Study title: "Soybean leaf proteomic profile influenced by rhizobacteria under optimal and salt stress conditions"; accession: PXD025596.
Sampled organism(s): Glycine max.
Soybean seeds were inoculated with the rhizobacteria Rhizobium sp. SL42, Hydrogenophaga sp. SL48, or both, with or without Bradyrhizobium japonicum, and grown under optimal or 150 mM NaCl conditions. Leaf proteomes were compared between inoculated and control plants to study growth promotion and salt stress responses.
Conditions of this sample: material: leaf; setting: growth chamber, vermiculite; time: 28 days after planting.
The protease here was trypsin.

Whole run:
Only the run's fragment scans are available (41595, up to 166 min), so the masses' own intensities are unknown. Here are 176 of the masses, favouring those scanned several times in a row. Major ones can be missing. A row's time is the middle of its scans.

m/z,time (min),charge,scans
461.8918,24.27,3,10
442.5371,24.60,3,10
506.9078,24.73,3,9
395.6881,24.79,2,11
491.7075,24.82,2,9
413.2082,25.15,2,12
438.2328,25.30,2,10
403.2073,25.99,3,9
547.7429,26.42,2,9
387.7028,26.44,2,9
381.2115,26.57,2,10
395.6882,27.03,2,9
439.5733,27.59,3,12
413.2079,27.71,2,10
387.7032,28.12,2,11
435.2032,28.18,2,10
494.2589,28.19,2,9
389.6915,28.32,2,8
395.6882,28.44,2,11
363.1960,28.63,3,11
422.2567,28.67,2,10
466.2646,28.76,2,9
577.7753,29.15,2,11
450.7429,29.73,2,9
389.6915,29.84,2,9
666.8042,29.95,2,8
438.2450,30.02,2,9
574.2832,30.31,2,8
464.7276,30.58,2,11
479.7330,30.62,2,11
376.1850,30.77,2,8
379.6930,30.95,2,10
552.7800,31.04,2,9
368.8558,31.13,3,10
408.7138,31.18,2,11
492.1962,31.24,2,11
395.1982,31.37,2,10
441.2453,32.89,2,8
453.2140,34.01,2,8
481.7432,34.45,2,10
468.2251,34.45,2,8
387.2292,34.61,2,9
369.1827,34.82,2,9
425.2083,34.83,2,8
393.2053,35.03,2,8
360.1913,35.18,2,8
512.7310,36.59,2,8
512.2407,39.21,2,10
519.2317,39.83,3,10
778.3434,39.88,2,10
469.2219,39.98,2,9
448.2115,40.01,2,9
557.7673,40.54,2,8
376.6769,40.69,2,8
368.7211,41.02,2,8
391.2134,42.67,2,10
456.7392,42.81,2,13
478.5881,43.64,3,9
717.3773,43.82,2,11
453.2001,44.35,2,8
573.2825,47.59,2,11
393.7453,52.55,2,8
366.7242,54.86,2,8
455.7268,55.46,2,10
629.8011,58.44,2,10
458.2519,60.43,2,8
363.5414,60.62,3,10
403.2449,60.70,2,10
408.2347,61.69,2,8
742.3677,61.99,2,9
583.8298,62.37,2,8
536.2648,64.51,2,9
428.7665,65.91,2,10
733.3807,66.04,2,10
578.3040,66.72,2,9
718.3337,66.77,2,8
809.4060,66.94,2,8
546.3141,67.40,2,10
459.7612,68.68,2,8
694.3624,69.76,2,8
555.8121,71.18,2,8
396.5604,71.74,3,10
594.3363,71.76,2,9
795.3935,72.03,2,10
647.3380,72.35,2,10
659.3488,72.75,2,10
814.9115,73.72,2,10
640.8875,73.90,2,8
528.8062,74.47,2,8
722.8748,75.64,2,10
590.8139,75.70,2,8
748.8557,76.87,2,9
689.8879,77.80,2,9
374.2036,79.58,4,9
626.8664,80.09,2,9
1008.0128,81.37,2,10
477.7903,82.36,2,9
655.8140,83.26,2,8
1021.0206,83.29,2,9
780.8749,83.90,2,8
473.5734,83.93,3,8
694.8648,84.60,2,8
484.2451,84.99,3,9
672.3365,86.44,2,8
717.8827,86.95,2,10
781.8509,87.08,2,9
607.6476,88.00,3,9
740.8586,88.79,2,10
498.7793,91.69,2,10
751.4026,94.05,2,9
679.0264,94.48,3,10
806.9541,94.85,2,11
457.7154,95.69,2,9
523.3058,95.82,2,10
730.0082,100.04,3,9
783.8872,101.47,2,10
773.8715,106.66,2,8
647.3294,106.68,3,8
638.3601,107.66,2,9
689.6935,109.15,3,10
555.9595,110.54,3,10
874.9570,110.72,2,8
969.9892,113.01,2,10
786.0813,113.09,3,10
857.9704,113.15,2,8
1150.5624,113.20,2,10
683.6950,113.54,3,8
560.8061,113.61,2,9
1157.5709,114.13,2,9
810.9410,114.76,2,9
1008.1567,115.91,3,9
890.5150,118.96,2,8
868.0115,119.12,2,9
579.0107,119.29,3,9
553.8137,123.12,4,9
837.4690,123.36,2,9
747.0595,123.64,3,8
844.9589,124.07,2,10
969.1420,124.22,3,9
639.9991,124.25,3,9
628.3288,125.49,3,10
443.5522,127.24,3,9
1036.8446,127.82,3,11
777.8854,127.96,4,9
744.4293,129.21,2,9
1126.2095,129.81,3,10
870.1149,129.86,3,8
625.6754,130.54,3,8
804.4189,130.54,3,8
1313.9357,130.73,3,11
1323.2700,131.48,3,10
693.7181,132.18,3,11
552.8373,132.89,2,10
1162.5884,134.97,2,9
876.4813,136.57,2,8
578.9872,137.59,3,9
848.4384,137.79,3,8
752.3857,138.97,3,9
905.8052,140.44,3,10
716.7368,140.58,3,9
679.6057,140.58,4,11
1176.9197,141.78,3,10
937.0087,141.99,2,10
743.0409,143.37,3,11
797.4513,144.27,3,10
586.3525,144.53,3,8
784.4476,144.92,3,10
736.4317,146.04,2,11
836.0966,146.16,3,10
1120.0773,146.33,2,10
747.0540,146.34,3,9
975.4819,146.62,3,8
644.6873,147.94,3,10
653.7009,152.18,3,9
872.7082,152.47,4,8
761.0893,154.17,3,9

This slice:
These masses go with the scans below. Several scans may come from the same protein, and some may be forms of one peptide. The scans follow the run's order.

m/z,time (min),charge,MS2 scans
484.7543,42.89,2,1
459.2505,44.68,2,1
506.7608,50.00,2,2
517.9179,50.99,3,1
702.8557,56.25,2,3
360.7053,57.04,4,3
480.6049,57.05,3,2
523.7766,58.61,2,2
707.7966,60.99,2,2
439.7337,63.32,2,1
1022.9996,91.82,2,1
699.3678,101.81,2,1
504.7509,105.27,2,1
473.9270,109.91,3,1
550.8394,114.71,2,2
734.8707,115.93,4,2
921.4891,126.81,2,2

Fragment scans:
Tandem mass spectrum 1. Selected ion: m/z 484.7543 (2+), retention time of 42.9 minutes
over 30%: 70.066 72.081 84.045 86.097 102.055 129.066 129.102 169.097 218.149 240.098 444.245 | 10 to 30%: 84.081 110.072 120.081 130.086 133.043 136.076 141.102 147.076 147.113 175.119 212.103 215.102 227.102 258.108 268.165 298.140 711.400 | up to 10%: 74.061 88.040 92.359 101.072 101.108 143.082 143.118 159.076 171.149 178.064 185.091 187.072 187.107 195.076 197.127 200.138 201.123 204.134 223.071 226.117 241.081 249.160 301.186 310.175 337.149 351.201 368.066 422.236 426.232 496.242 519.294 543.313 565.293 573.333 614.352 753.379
Proposed peptide: EQPAVPEAK (99%)
Protein: Elongation factor Ts, mitochondrial (LOC100797166, I1J7Z7)
Fragment assignments:
immonium P: 70.066
immonium V: 72.081
immonium E-18: 84.045
immonium K-17: 84.081
immonium Q: 101.072
immonium K: 101.108
a1: 102.055
y1-18: 129.102
y1-17: 130.086
int. PA-28: 141.102
y1: 147.113
int. PA: 169.097
int. VP: 197.127
y2-18: 200.138
y2-17: 201.123
y2: 218.149
int. QP: 226.117
int. PE: 227.102
b2-18: 240.098
b2-17: 241.081
b2: 258.108
int. PAV: 268.165
int. PEA: 298.140
b3-18: 337.149
y4-18: 426.232
y4: 444.245
y5: 543.313
y6: 614.352
y7: 711.400

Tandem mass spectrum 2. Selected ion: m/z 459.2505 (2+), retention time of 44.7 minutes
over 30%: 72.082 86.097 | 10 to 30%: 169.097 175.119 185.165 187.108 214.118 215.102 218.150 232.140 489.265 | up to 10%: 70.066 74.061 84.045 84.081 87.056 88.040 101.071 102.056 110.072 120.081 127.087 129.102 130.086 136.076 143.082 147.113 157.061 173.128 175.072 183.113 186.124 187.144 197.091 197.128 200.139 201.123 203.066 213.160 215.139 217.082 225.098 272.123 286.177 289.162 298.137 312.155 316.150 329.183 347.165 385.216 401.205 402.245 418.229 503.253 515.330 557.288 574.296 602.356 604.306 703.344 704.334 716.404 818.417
Proposed peptide: VDTLAAEAK (99%)
Protein: Succinate dehydrogenase subunit 6, mitochondrial (LOC100777981, C6SXG5)
Fragment assignments:
immonium V: 72.082
immonium T: 74.061
immonium E-18: 84.045
immonium K-17: 84.081
immonium L/I: 86.097
immonium D: 88.040
immonium E: 102.056
y1-18: 129.102
y1-17: 130.086
int. AA: 143.082
y1: 147.113
a2: 187.108
int. TL-28: 187.144
b2-18: 197.091
int. TL-18: 197.128
y2-18: 200.139
y2-17: 201.123
b2: 215.102
int. TL: 215.139
int. DT: 217.082
y2: 218.150
int. AAE: 272.123
int. TLA: 286.177
b3-18: 298.137
b3: 316.150
y3-18: 329.183
y4-17: 401.205
y4: 418.229
y5: 489.265
y6: 602.356
y8: 818.417

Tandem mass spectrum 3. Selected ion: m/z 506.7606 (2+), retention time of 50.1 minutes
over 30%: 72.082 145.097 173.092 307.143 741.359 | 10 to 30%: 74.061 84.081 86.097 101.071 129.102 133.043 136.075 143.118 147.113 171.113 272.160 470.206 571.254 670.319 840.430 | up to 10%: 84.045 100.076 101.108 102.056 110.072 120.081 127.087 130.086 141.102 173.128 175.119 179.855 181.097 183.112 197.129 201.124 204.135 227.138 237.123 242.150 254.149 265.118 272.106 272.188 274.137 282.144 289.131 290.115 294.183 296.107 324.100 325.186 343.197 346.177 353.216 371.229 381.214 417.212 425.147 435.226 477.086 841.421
Proposed peptide: TAVAVTYC[+57.0215]K (99%)
Protein: 40S ribosomal protein S16 (LOC100812117, I1JE09)
Fragment assignments:
immonium V: 72.082
a1: 74.061
immonium K-17: 84.081
immonium K: 101.108
y1-18: 129.102
y1-17: 130.086
immonium C(cam): 133.043
immonium Y: 136.075
int. AV-28: 143.118
a2: 145.097
y1: 147.113
int. AV: 171.113
b2: 173.092
int. VT-28: 173.128
int. VT-18: 183.112
int. VT: 201.124
int. TY-28: 237.123
int. AVA: 242.150
b3-18: 254.149
int. TY: 265.118
b3: 272.160
y2-18: 289.131
y2-17: 290.115
int. YC[+57.0215]-28: 296.107
y2: 307.143
int. YC[+57.0215]: 324.100
b4-18: 325.186
b4: 343.197
int. VAVT: 371.229
int. TYC[+57.0215]: 425.147
int. AVTY: 435.226
y3: 470.206
y4: 571.254
y5: 670.319
y6: 741.359
y7: 840.430

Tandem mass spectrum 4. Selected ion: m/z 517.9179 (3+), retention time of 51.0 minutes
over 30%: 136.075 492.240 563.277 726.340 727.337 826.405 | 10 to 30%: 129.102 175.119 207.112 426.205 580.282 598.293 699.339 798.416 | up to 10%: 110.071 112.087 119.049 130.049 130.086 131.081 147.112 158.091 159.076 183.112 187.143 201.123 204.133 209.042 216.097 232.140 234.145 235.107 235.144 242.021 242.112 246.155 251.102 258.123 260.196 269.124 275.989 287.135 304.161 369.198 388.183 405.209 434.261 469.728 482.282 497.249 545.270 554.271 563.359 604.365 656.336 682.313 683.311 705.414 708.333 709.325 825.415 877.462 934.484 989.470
Proposed peptide: RPGDATEVYASTER (99%)
Protein: UDP-glucose 4-epimerase (LOC100803483, C6T9D7)
Fragment assignments:
immonium R-17: 112.087
int. AS-28: 131.081
immonium Y: 136.075
y1-17: 158.091
int. AS: 159.076
y1: 175.119
int. YA-28: 207.112
int. YA: 235.107
y2-17: 287.135
y2: 304.161
y3-17: 388.183
y3: 405.209
b4: 426.205
y4: 492.240
b5: 497.249
y5-18: 545.270
y5: 563.277
b6-18: 580.282
b6: 598.293
a7: 699.339
y6-18: 708.333
b7-18: 709.325
y6: 726.340
b7: 727.337
y7: 825.415
b8: 826.405
b9: 989.470

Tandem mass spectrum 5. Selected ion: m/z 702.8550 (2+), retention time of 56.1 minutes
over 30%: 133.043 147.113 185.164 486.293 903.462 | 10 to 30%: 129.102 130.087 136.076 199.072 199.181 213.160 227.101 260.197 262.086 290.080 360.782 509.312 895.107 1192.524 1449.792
Proposed peptide: IVC[+57.0215]ETTQSPELK (90%)
Protein: Importin N-terminal domain-containing protein (LOC100818831, I1KPN2)
Fragment assignments:
y1-18: 129.102
y1-17: 130.087
immonium C(cam): 133.043
y1: 147.113
a2: 185.164
b2: 213.160
int. PE: 227.101
y2: 260.197
int. C[+57.0215]E-28: 262.086
int. C[+57.0215]E: 290.080
y4: 486.293

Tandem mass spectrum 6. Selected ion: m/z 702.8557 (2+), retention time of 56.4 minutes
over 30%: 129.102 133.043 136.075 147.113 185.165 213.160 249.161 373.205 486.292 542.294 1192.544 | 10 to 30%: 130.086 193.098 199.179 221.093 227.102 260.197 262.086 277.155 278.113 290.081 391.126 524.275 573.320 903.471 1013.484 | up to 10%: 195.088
Same precursor as scan 5 and at about the same time. Recurring here: that scan's b2, y1, y2 and y4.
Proposed peptide: IVC[+57.0215]ETTQSPELK (99%)
Protein: Importin N-terminal domain-containing protein (LOC100818831, I1KPN2)
Fragment assignments:
y1-18: 129.102
y1-17: 130.086
immonium C(cam): 133.043
y1: 147.113
a2: 185.165
b2: 213.160
int. PE: 227.102
y2: 260.197
int. C[+57.0215]E-28: 262.086
int. C[+57.0215]E: 290.081
int. C[+57.0215]ET: 391.126
y4: 486.292
y5: 573.320
y8: 903.471
y10: 1192.544

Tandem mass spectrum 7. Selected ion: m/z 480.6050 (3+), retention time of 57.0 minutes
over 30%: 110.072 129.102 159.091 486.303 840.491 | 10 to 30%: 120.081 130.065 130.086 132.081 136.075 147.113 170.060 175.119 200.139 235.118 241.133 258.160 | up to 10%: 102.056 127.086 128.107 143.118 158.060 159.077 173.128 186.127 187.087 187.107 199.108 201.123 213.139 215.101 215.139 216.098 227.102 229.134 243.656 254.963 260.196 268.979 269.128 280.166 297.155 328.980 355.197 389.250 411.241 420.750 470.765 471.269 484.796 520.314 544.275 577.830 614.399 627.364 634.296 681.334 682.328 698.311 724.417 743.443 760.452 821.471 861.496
Proposed peptide: WVDAKPEKPTIR (99%)
Protein: ATP synthase subunit epsilon, mitochondrial (LOC100306025, C6SXM9)
Fragment assignments:
immonium E: 102.056
immonium W: 159.091
y1: 175.119
y4^2: 243.656
a2: 258.160
int. KPE: 355.197
y3: 389.250
y7^2: 420.750
y8^2: 484.796
y4: 486.303
y9^2: 520.314
y10^2: 577.830
y5: 614.399
y11^2: 627.364
y6: 743.443
y7: 840.491

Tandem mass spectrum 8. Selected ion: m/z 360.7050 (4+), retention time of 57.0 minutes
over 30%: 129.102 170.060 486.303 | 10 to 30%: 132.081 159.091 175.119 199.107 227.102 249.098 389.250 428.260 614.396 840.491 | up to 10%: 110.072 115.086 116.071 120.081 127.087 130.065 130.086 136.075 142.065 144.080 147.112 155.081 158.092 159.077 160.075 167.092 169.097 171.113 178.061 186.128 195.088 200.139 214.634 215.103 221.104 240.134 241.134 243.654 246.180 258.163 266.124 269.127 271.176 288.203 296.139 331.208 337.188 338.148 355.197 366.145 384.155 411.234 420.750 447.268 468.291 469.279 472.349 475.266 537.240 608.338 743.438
Same neutral mass as scan 7, in a different charge state and at about the same time. Recurring here: that scan's y1, y3, y4, y4^2, y5, y6, y7 and y7^2.
Proposed peptide: WVDAKPEKPTIR (99%)
Protein: ATP synthase subunit epsilon, mitochondrial (LOC100306025, C6SXM9)
Fragment assignments:
y1-17: 158.092
immonium W: 159.091
y1: 175.119
y4^2: 243.654
y2-17: 271.176
y2: 288.203
int. KPE-18: 337.188
int. KPE: 355.197
y3: 389.250
y7^2: 420.750
y4-18: 468.291
y4-17: 469.279
y4: 486.303
y5: 614.396
y6: 743.438
y7: 840.491

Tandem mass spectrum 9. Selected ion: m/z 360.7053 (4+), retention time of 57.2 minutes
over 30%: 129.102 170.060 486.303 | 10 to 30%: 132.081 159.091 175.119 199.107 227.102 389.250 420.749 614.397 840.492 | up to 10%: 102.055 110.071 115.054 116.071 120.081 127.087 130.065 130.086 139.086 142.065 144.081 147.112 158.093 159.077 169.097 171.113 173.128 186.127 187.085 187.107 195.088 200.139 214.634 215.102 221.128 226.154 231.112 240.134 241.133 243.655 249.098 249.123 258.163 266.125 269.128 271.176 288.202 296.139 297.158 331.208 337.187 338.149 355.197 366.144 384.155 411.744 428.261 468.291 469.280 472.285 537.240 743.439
The same neutral mass as scan 7, in a different charge state and at about the same time. Shared peaks include that scan's y1, y3, y4, y4^2, y5, y6, y7 and y7^2.
Proposed peptide: WVDAKPEKPTIR (99%)
Protein: ATP synthase subunit epsilon, mitochondrial (LOC100306025, C6SXM9)
Fragment assignments:
immonium E: 102.055
y1-17: 158.093
immonium W: 159.091
y1: 175.119
y4^2: 243.655
y2-17: 271.176
y2: 288.202
int. KPE-18: 337.187
int. KPE: 355.197
y3: 389.250
y7-18^2: 411.744
y7^2: 420.749
y4-18: 468.291
y4-17: 469.280
y4: 486.303
y5: 614.397
y6: 743.439
y7: 840.492

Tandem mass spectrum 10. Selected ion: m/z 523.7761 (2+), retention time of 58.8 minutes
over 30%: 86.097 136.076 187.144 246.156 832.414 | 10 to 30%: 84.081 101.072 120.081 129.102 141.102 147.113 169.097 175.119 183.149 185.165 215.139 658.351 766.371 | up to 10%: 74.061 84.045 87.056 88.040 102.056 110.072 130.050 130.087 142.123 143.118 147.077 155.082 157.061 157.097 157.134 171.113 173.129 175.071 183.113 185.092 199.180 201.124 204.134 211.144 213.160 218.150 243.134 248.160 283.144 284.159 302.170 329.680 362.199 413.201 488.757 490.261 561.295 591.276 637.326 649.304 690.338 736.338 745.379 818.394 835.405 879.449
Proposed peptide: TLSSPSLDAR (99%)
Protein: Importin N-terminal domain-containing protein (LOC100818831, I1KPN2)
Fragment assignments:
a1: 74.061
immonium L/I: 86.097
immonium D: 88.040
int. SS-28: 147.077
int. SS-18: 157.061
int. SP-28: 157.097
int. LS-28: 173.129
int. SS: 175.071
y1: 175.119
int. LS-18: 183.113
int. SP: 185.092
a2: 187.144
int. LS: 201.124
b2: 215.139
y2: 246.156
b3-18: 284.159
b3: 302.170
y6^2: 329.680
int. PSLD: 413.201
y5: 561.295
y6: 658.351
y7: 745.379
y8: 832.414

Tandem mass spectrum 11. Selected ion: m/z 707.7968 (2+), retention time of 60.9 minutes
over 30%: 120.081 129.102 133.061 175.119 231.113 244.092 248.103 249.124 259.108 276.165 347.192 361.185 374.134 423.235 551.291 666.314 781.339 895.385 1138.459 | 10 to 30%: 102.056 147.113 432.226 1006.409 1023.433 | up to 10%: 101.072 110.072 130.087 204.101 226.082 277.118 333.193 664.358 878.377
Proposed peptide: EFDQNDDQFTR (99%)
Protein: RNA helicase (LOC100789516, I1NBL1)
Fragment assignments:
immonium Q: 101.072
a1: 102.056
immonium F: 120.081
y1: 175.119
int. DQ: 244.092
a2: 249.124
b2-18: 259.108
y2: 276.165
b2: 277.118
b3-18: 374.134
y3: 423.235
y4: 551.291
y5: 666.314
y6: 781.339
y7-17: 878.377
y7: 895.385
y8-17: 1006.409
y8: 1023.433
y9: 1138.459

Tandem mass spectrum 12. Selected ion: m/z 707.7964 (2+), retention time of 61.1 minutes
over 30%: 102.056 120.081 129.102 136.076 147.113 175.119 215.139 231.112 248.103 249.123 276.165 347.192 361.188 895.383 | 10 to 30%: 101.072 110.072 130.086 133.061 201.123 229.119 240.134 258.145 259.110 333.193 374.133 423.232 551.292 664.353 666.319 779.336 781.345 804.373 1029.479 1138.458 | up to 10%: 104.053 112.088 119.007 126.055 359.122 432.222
Same precursor as scan 11 and at about the same time. Shared peaks include scan 11's y1, y2, y3, y4, y5, y6, y7 and y9.
Proposed peptide: EFDQNDDQFTR (99%)
Protein: RNA helicase (LOC100789516, I1NBL1)
Fragment assignments:
immonium Q: 101.072
a1: 102.056
immonium R-17: 112.088
immonium F: 120.081
y1: 175.119
a2: 249.123
b2-18: 259.110
y2: 276.165
b3-18: 374.133
y3: 423.232
y4: 551.292
y5: 666.319
y6: 781.345
y7: 895.383
y9: 1138.458

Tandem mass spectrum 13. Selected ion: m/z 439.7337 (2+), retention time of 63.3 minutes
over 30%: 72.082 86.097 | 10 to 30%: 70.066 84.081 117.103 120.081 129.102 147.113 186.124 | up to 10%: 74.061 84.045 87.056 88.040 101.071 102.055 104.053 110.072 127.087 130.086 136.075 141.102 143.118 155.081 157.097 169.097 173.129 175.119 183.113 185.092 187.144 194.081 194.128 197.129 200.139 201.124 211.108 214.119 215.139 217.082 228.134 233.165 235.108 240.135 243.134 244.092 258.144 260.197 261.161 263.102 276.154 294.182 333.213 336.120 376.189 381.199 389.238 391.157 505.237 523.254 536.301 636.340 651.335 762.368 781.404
Proposed peptide: VQDFLEK (98%)
Protein: Methyltransferase (Q43445)
Fragment assignments:
immonium V: 72.082
immonium E-18: 84.045
immonium K-17: 84.081
immonium L/I: 86.097
immonium D: 88.040
immonium Q: 101.071
immonium E: 102.055
immonium F: 120.081
y1-18: 129.102
y1-17: 130.086
y1: 147.113
a2: 200.139
b2-17: 211.108
int. LE-28: 215.139
b2: 228.134
int. FL-28: 233.165
int. DF-28: 235.108
int. LE: 243.134
int. QD: 244.092
y2-18: 258.144
int. FL: 261.161
int. DF: 263.102
y2: 276.154
int. DFL: 376.189
y6-18^2: 381.199
y3: 389.238
y5: 651.335
y6-17: 762.368

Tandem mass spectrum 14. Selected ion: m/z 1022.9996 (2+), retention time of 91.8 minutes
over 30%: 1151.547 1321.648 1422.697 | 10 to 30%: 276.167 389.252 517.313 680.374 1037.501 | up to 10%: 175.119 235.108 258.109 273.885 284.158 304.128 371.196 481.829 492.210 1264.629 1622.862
Proposed peptide: FSSTSITGLNNNEYQITR (99%)
Protein: Methyltransferase (Q43445)
Fragment assignments:
y1: 175.119
b2: 235.108
y2: 276.167
b3-18: 304.128
y3: 389.252
b5-18: 492.210
y4: 517.313
y5: 680.374
y8: 1037.501
y9: 1151.547
y10: 1264.629
y11: 1321.648
y12: 1422.697

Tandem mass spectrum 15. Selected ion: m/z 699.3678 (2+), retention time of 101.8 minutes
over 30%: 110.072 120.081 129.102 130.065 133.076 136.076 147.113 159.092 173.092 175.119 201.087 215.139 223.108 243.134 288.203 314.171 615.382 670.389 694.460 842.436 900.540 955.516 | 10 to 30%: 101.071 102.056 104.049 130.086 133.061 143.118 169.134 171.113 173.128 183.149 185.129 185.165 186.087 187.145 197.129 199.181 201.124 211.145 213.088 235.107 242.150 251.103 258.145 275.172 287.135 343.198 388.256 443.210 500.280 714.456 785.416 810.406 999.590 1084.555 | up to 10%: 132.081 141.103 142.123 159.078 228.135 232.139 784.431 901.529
Proposed peptide: AEIEIGDGLPDIR (99%)
Protein: Methyltransferase (Q43445)
Fragment assignments:
immonium E: 102.056
a2: 173.092
y1: 175.119
b2: 201.087
y2: 288.203
b3: 314.171
b4: 443.210
y4: 500.280
y6: 670.389
y7: 785.416
y8: 842.436
y9: 955.516
y10: 1084.555

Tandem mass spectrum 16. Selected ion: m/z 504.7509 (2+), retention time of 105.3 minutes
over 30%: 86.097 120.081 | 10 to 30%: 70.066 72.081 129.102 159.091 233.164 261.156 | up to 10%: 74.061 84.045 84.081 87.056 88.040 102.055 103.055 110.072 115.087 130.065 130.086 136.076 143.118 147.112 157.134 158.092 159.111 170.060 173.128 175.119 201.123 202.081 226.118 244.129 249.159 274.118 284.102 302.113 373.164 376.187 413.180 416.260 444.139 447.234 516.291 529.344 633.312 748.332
Proposed peptide: FLDWWNK (99%)
Protein: Succinate dehydrogenase subunit 6, mitochondrial (LOC100777981, C6SXG5)
Fragment assignments:
immonium K-17: 84.081
immonium L/I: 86.097
immonium N: 87.056
immonium D: 88.040
immonium F: 120.081
y1-18: 129.102
y1-17: 130.086
y1: 147.112
immonium W: 159.091
a2: 233.164
y2-17: 244.129
b2: 261.156
int. DW-28: 274.118
int. DW: 302.113
int. WW: 373.164
b3: 376.187
y3: 447.234
y4: 633.312
b5: 748.332

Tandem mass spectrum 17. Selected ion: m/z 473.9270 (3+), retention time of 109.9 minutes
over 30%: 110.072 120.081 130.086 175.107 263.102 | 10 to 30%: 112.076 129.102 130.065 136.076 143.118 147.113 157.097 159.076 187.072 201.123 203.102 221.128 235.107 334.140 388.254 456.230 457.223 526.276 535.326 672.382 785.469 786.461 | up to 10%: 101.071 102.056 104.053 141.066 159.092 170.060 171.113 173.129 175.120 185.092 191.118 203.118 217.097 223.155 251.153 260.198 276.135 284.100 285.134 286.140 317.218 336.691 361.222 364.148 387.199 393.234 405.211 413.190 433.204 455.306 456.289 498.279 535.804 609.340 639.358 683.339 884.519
Proposed peptide: TTFDAVIHFAGLK (99%)
Protein: UDP-glucose 4-epimerase (LOC100803483, C6T9D7)
Fragment assignments:
immonium H: 110.072
immonium F: 120.081
y1-18: 129.102
y1-17: 130.086
int. AV-28: 143.118
y1: 147.113
int. DA-28: 159.076
int. AV: 171.113
a2: 175.107
b2-18: 185.092
int. DA: 187.072
b2: 203.102
int. FD-28: 235.107
y2: 260.198
int. FD: 263.102
int. FAG: 276.135
int. HF: 285.134
int. DAV: 286.140
y3: 317.218
int. FDA: 334.140
y6^2: 336.691
int. TFD: 364.148
y4: 388.254
y7^2: 393.234
int. HFAG: 413.190
int. FDAV: 433.204
y5: 535.326
y10^2: 535.804
y11^2: 609.340
y6: 672.382
y7: 785.469
y8: 884.519

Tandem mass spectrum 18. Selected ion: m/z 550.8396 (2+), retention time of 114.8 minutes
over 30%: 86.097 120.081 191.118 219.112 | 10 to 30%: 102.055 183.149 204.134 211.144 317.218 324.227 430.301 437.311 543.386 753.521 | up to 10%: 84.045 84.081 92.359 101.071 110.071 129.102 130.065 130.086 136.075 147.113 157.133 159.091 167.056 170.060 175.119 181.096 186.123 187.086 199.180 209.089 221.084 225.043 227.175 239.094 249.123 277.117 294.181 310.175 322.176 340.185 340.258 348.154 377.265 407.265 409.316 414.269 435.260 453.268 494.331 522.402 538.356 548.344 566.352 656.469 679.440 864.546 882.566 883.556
Proposed peptide: AFEPILLLGK (99%)
Protein: 40S ribosomal protein S16 (LOC100812117, I1JE09)
Fragment assignments:
immonium E-18: 84.045
immonium K-17: 84.081
immonium L/I: 86.097
immonium E: 102.055
immonium F: 120.081
y1-18: 129.102
y1-17: 130.086
y1: 147.113
int. PI-28: 183.149
y2-18: 186.123
a2: 191.118
int. IL-28: 199.180
y2: 204.134
int. PI: 211.144
b2: 219.112
int. IL: 227.175
int. FE-28: 249.123
int. FE: 277.117
y3: 317.218
int. EPI-18: 322.176
int. PIL: 324.227
int. EPI: 340.185
int. ILL: 340.258
b3: 348.154
y7^2: 377.265
y4: 430.301
int. PILL: 437.311
int. EPIL: 453.268
y5: 543.386
y6: 656.469
y7: 753.521
y8-18: 864.546
y8: 882.566

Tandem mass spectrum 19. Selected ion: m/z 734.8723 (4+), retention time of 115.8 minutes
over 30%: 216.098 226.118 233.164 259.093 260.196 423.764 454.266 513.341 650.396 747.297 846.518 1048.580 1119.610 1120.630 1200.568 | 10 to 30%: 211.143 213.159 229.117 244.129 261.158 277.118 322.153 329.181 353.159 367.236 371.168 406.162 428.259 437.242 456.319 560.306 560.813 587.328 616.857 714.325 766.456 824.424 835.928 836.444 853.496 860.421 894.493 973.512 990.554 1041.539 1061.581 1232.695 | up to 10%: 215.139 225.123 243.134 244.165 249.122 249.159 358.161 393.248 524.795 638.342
Proposed peptide: DKPIPSWSSSDVEEFIASDPVHGPVLK (99%)
Protein: Succinate dehydrogenase subunit 6, mitochondrial (LOC100777981, C6SXG5)
Fragment assignments:
int. PI: 211.143
int. VL: 213.159
b2-18: 226.118
int. VE: 229.117
int. FI-28: 233.164
b2: 244.129
int. EF-28: 249.122
int. EE: 259.093
y2: 260.196
int. FI: 261.158
int. EF: 277.118
int. PSW-18: 353.159
int. VEE: 358.161
int. GPVL: 367.236
int. PSW: 371.168
int. EEF: 406.162
y8^2: 423.764
b4-17: 437.242
b4: 454.266
y4: 456.319
y5: 513.341
y10^2: 524.795
y11^2: 560.306
int. PVHGPV: 587.328
y12^2: 616.857
b6: 638.342
y6: 650.396
b7: 824.424
y8: 846.518
y10: 1048.580
y11: 1119.610
b11: 1200.568
y12: 1232.695

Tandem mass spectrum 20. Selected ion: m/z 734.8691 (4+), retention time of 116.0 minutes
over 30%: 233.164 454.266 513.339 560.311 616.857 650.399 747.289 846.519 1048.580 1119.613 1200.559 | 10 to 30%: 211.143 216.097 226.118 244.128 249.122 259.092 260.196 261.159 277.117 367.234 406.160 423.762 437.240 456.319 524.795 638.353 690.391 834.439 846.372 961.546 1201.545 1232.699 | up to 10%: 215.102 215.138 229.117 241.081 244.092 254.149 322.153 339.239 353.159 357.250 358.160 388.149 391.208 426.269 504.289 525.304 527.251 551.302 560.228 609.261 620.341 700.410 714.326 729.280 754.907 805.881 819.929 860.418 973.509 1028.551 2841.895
The same precursor as scan 19 and at about the same time. Recurring here: scan 19's y8, y8^2, y10, y10^2, y11, y11^2, y12 and y12^2.
Proposed peptide: DKPIPSWSSSDVEEFIASDPVHGPVLK (99%)
Protein: Succinate dehydrogenase subunit 6, mitochondrial (LOC100777981, C6SXG5)
Fragment assignments:
int. PI: 211.143
int. DV: 215.102
b2-18: 226.118
int. VE: 229.117
int. FI-28: 233.164
int. EE-18: 241.081
b2: 244.128
int. EF-28: 249.122
int. GPV: 254.149
int. EE: 259.092
y2: 260.196
int. FI: 261.159
int. EF: 277.117
int. KPI: 339.239
int. VEE: 358.160
int. GPVL: 367.234
int. EEF-18: 388.149
int. PVHG: 391.208
int. EEF: 406.160
y8^2: 423.762
a4: 426.269
b4-17: 437.240
b4: 454.266
y4: 456.319
y5: 513.339
y10^2: 524.795
y11-18^2: 551.302
y11^2: 560.311
y12^2: 616.857
b6-18: 620.341
b6: 638.353
y6: 650.399
y13^2: 690.391
y14^2: 754.907
y8: 846.519
y9: 961.546
y10: 1048.580
y11: 1119.613
b11: 1200.559
y12: 1232.699

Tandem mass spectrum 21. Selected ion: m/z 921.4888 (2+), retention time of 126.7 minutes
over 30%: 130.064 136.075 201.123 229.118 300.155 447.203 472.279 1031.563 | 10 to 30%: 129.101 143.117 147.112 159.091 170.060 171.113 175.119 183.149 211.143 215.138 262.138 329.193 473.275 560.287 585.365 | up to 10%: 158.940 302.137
Proposed peptide: DLAVDSPLPWYLPLDK (90%)
Protein: Methyltransferase (Q43445)
Fragment assignments:
y1-18: 129.101
immonium Y: 136.075
int. AV-28: 143.117
y1: 147.112
immonium W: 159.091
int. AV: 171.113
int. PL-28: 183.149
a2: 201.123
int. PL: 211.143
b2: 229.118
y2: 262.138
b3: 300.155
int. PWY: 447.203
y4: 472.279
int. LPWY: 560.287
y5: 585.365
y8: 1031.563

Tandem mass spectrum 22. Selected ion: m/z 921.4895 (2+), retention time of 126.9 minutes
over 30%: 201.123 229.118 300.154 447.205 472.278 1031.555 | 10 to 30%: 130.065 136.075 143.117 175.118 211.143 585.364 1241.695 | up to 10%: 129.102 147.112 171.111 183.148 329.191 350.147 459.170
Same precursor as scan 21 and at about the same time. The peaks in common include that scan's b2, b3, y1, y4, y5 and y8.
Proposed peptide: DLAVDSPLPWYLPLDK (90%)
Protein: Methyltransferase (Q43445)
Fragment assignments:
y1-18: 129.102
immonium Y: 136.075
int. AV-28: 143.117
y1: 147.112
int. AV: 171.111
int. PL-28: 183.148
a2: 201.123
int. PL: 211.143
b2: 229.118
b3: 300.154
int. WY: 350.147
int. PWY: 447.205
y4: 472.278
y5: 585.364
y8: 1031.555
y10: 1241.695

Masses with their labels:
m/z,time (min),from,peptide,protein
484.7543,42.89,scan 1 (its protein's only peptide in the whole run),EQPAVPEAK,"Elongation factor Ts, mitochondrial (I1J7Z7) (rests on one peptide)"
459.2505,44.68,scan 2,VDTLAAEAK,"Succinate dehydrogenase subunit 6, mitochondrial (C6SXG5)"
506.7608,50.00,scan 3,TAVAVTYC[+57.0215]K,40S ribosomal protein S16 (I1JE09)
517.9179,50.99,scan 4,RPGDATEVYASTER,UDP-glucose 4-epimerase (C6T9D7)
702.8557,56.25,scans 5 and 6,IVC[+57.0215]ETTQSPELK,Importin N-terminal domain-containing protein (I1KPN2)
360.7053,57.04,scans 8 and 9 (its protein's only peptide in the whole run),WVDAKPEKPTIR,"ATP synthase subunit epsilon, mitochondrial (C6SXM9) (rests on one peptide)"
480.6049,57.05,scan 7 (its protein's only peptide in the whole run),WVDAKPEKPTIR,"ATP synthase subunit epsilon, mitochondrial (C6SXM9) (rests on one peptide)"
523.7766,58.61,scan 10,TLSSPSLDAR,Importin N-terminal domain-containing protein (I1KPN2)
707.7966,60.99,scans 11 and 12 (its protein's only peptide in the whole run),EFDQNDDQFTR,RNA helicase (I1NBL1) (rests on one peptide)
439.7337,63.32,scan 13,VQDFLEK,Methyltransferase (Q43445)
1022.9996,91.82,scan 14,FSSTSITGLNNNEYQITR,Methyltransferase (Q43445)
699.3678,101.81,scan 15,AEIEIGDGLPDIR,Methyltransferase (Q43445)
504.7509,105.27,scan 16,FLDWWNK,"Succinate dehydrogenase subunit 6, mitochondrial (C6SXG5)"
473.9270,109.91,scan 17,TTFDAVIHFAGLK,UDP-glucose 4-epimerase (C6T9D7)
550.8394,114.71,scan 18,AFEPILLLGK,40S ribosomal protein S16 (I1JE09)
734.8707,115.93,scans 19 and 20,DKPIPSWSSSDVEEFIASDPVHGPVLK,"Succinate dehydrogenase subunit 6, mitochondrial (C6SXG5)"
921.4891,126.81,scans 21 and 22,DLAVDSPLPWYLPLDK,Methyltransferase (Q43445)

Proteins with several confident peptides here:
- Scans 2, 16, 19 and 20: 3 peptides of Succinate dehydrogenase subunit 6, mitochondrial (LOC100777981, C6SXG5). These scans cover residues 33-59 and 121-136 of its 141 residues.
- Scans 3 and 18: 2 peptides of 40S ribosomal protein S16 (LOC100812117, I1JE09). These scans cover residues 28-36 and 61-70 of its 156 residues.
- Scans 4 and 17: 2 peptides of UDP-glucose 4-epimerase (LOC100803483, C6T9D7). These scans cover residues 81-93 and 302-315 of its 350 residues.
- Scans 5, 6 and 10: 2 peptides of Importin N-terminal domain-containing protein (LOC100818831, I1KPN2). These scans cover residues 100-109 and 223-234 of its 870 residues.
- Scans 13, 14, 15, 21 and 22: 4 peptides of Methyltransferase (Q43445). These scans cover residues 142-159, 245-257, 278-293 and 331-337 of its 367 residues.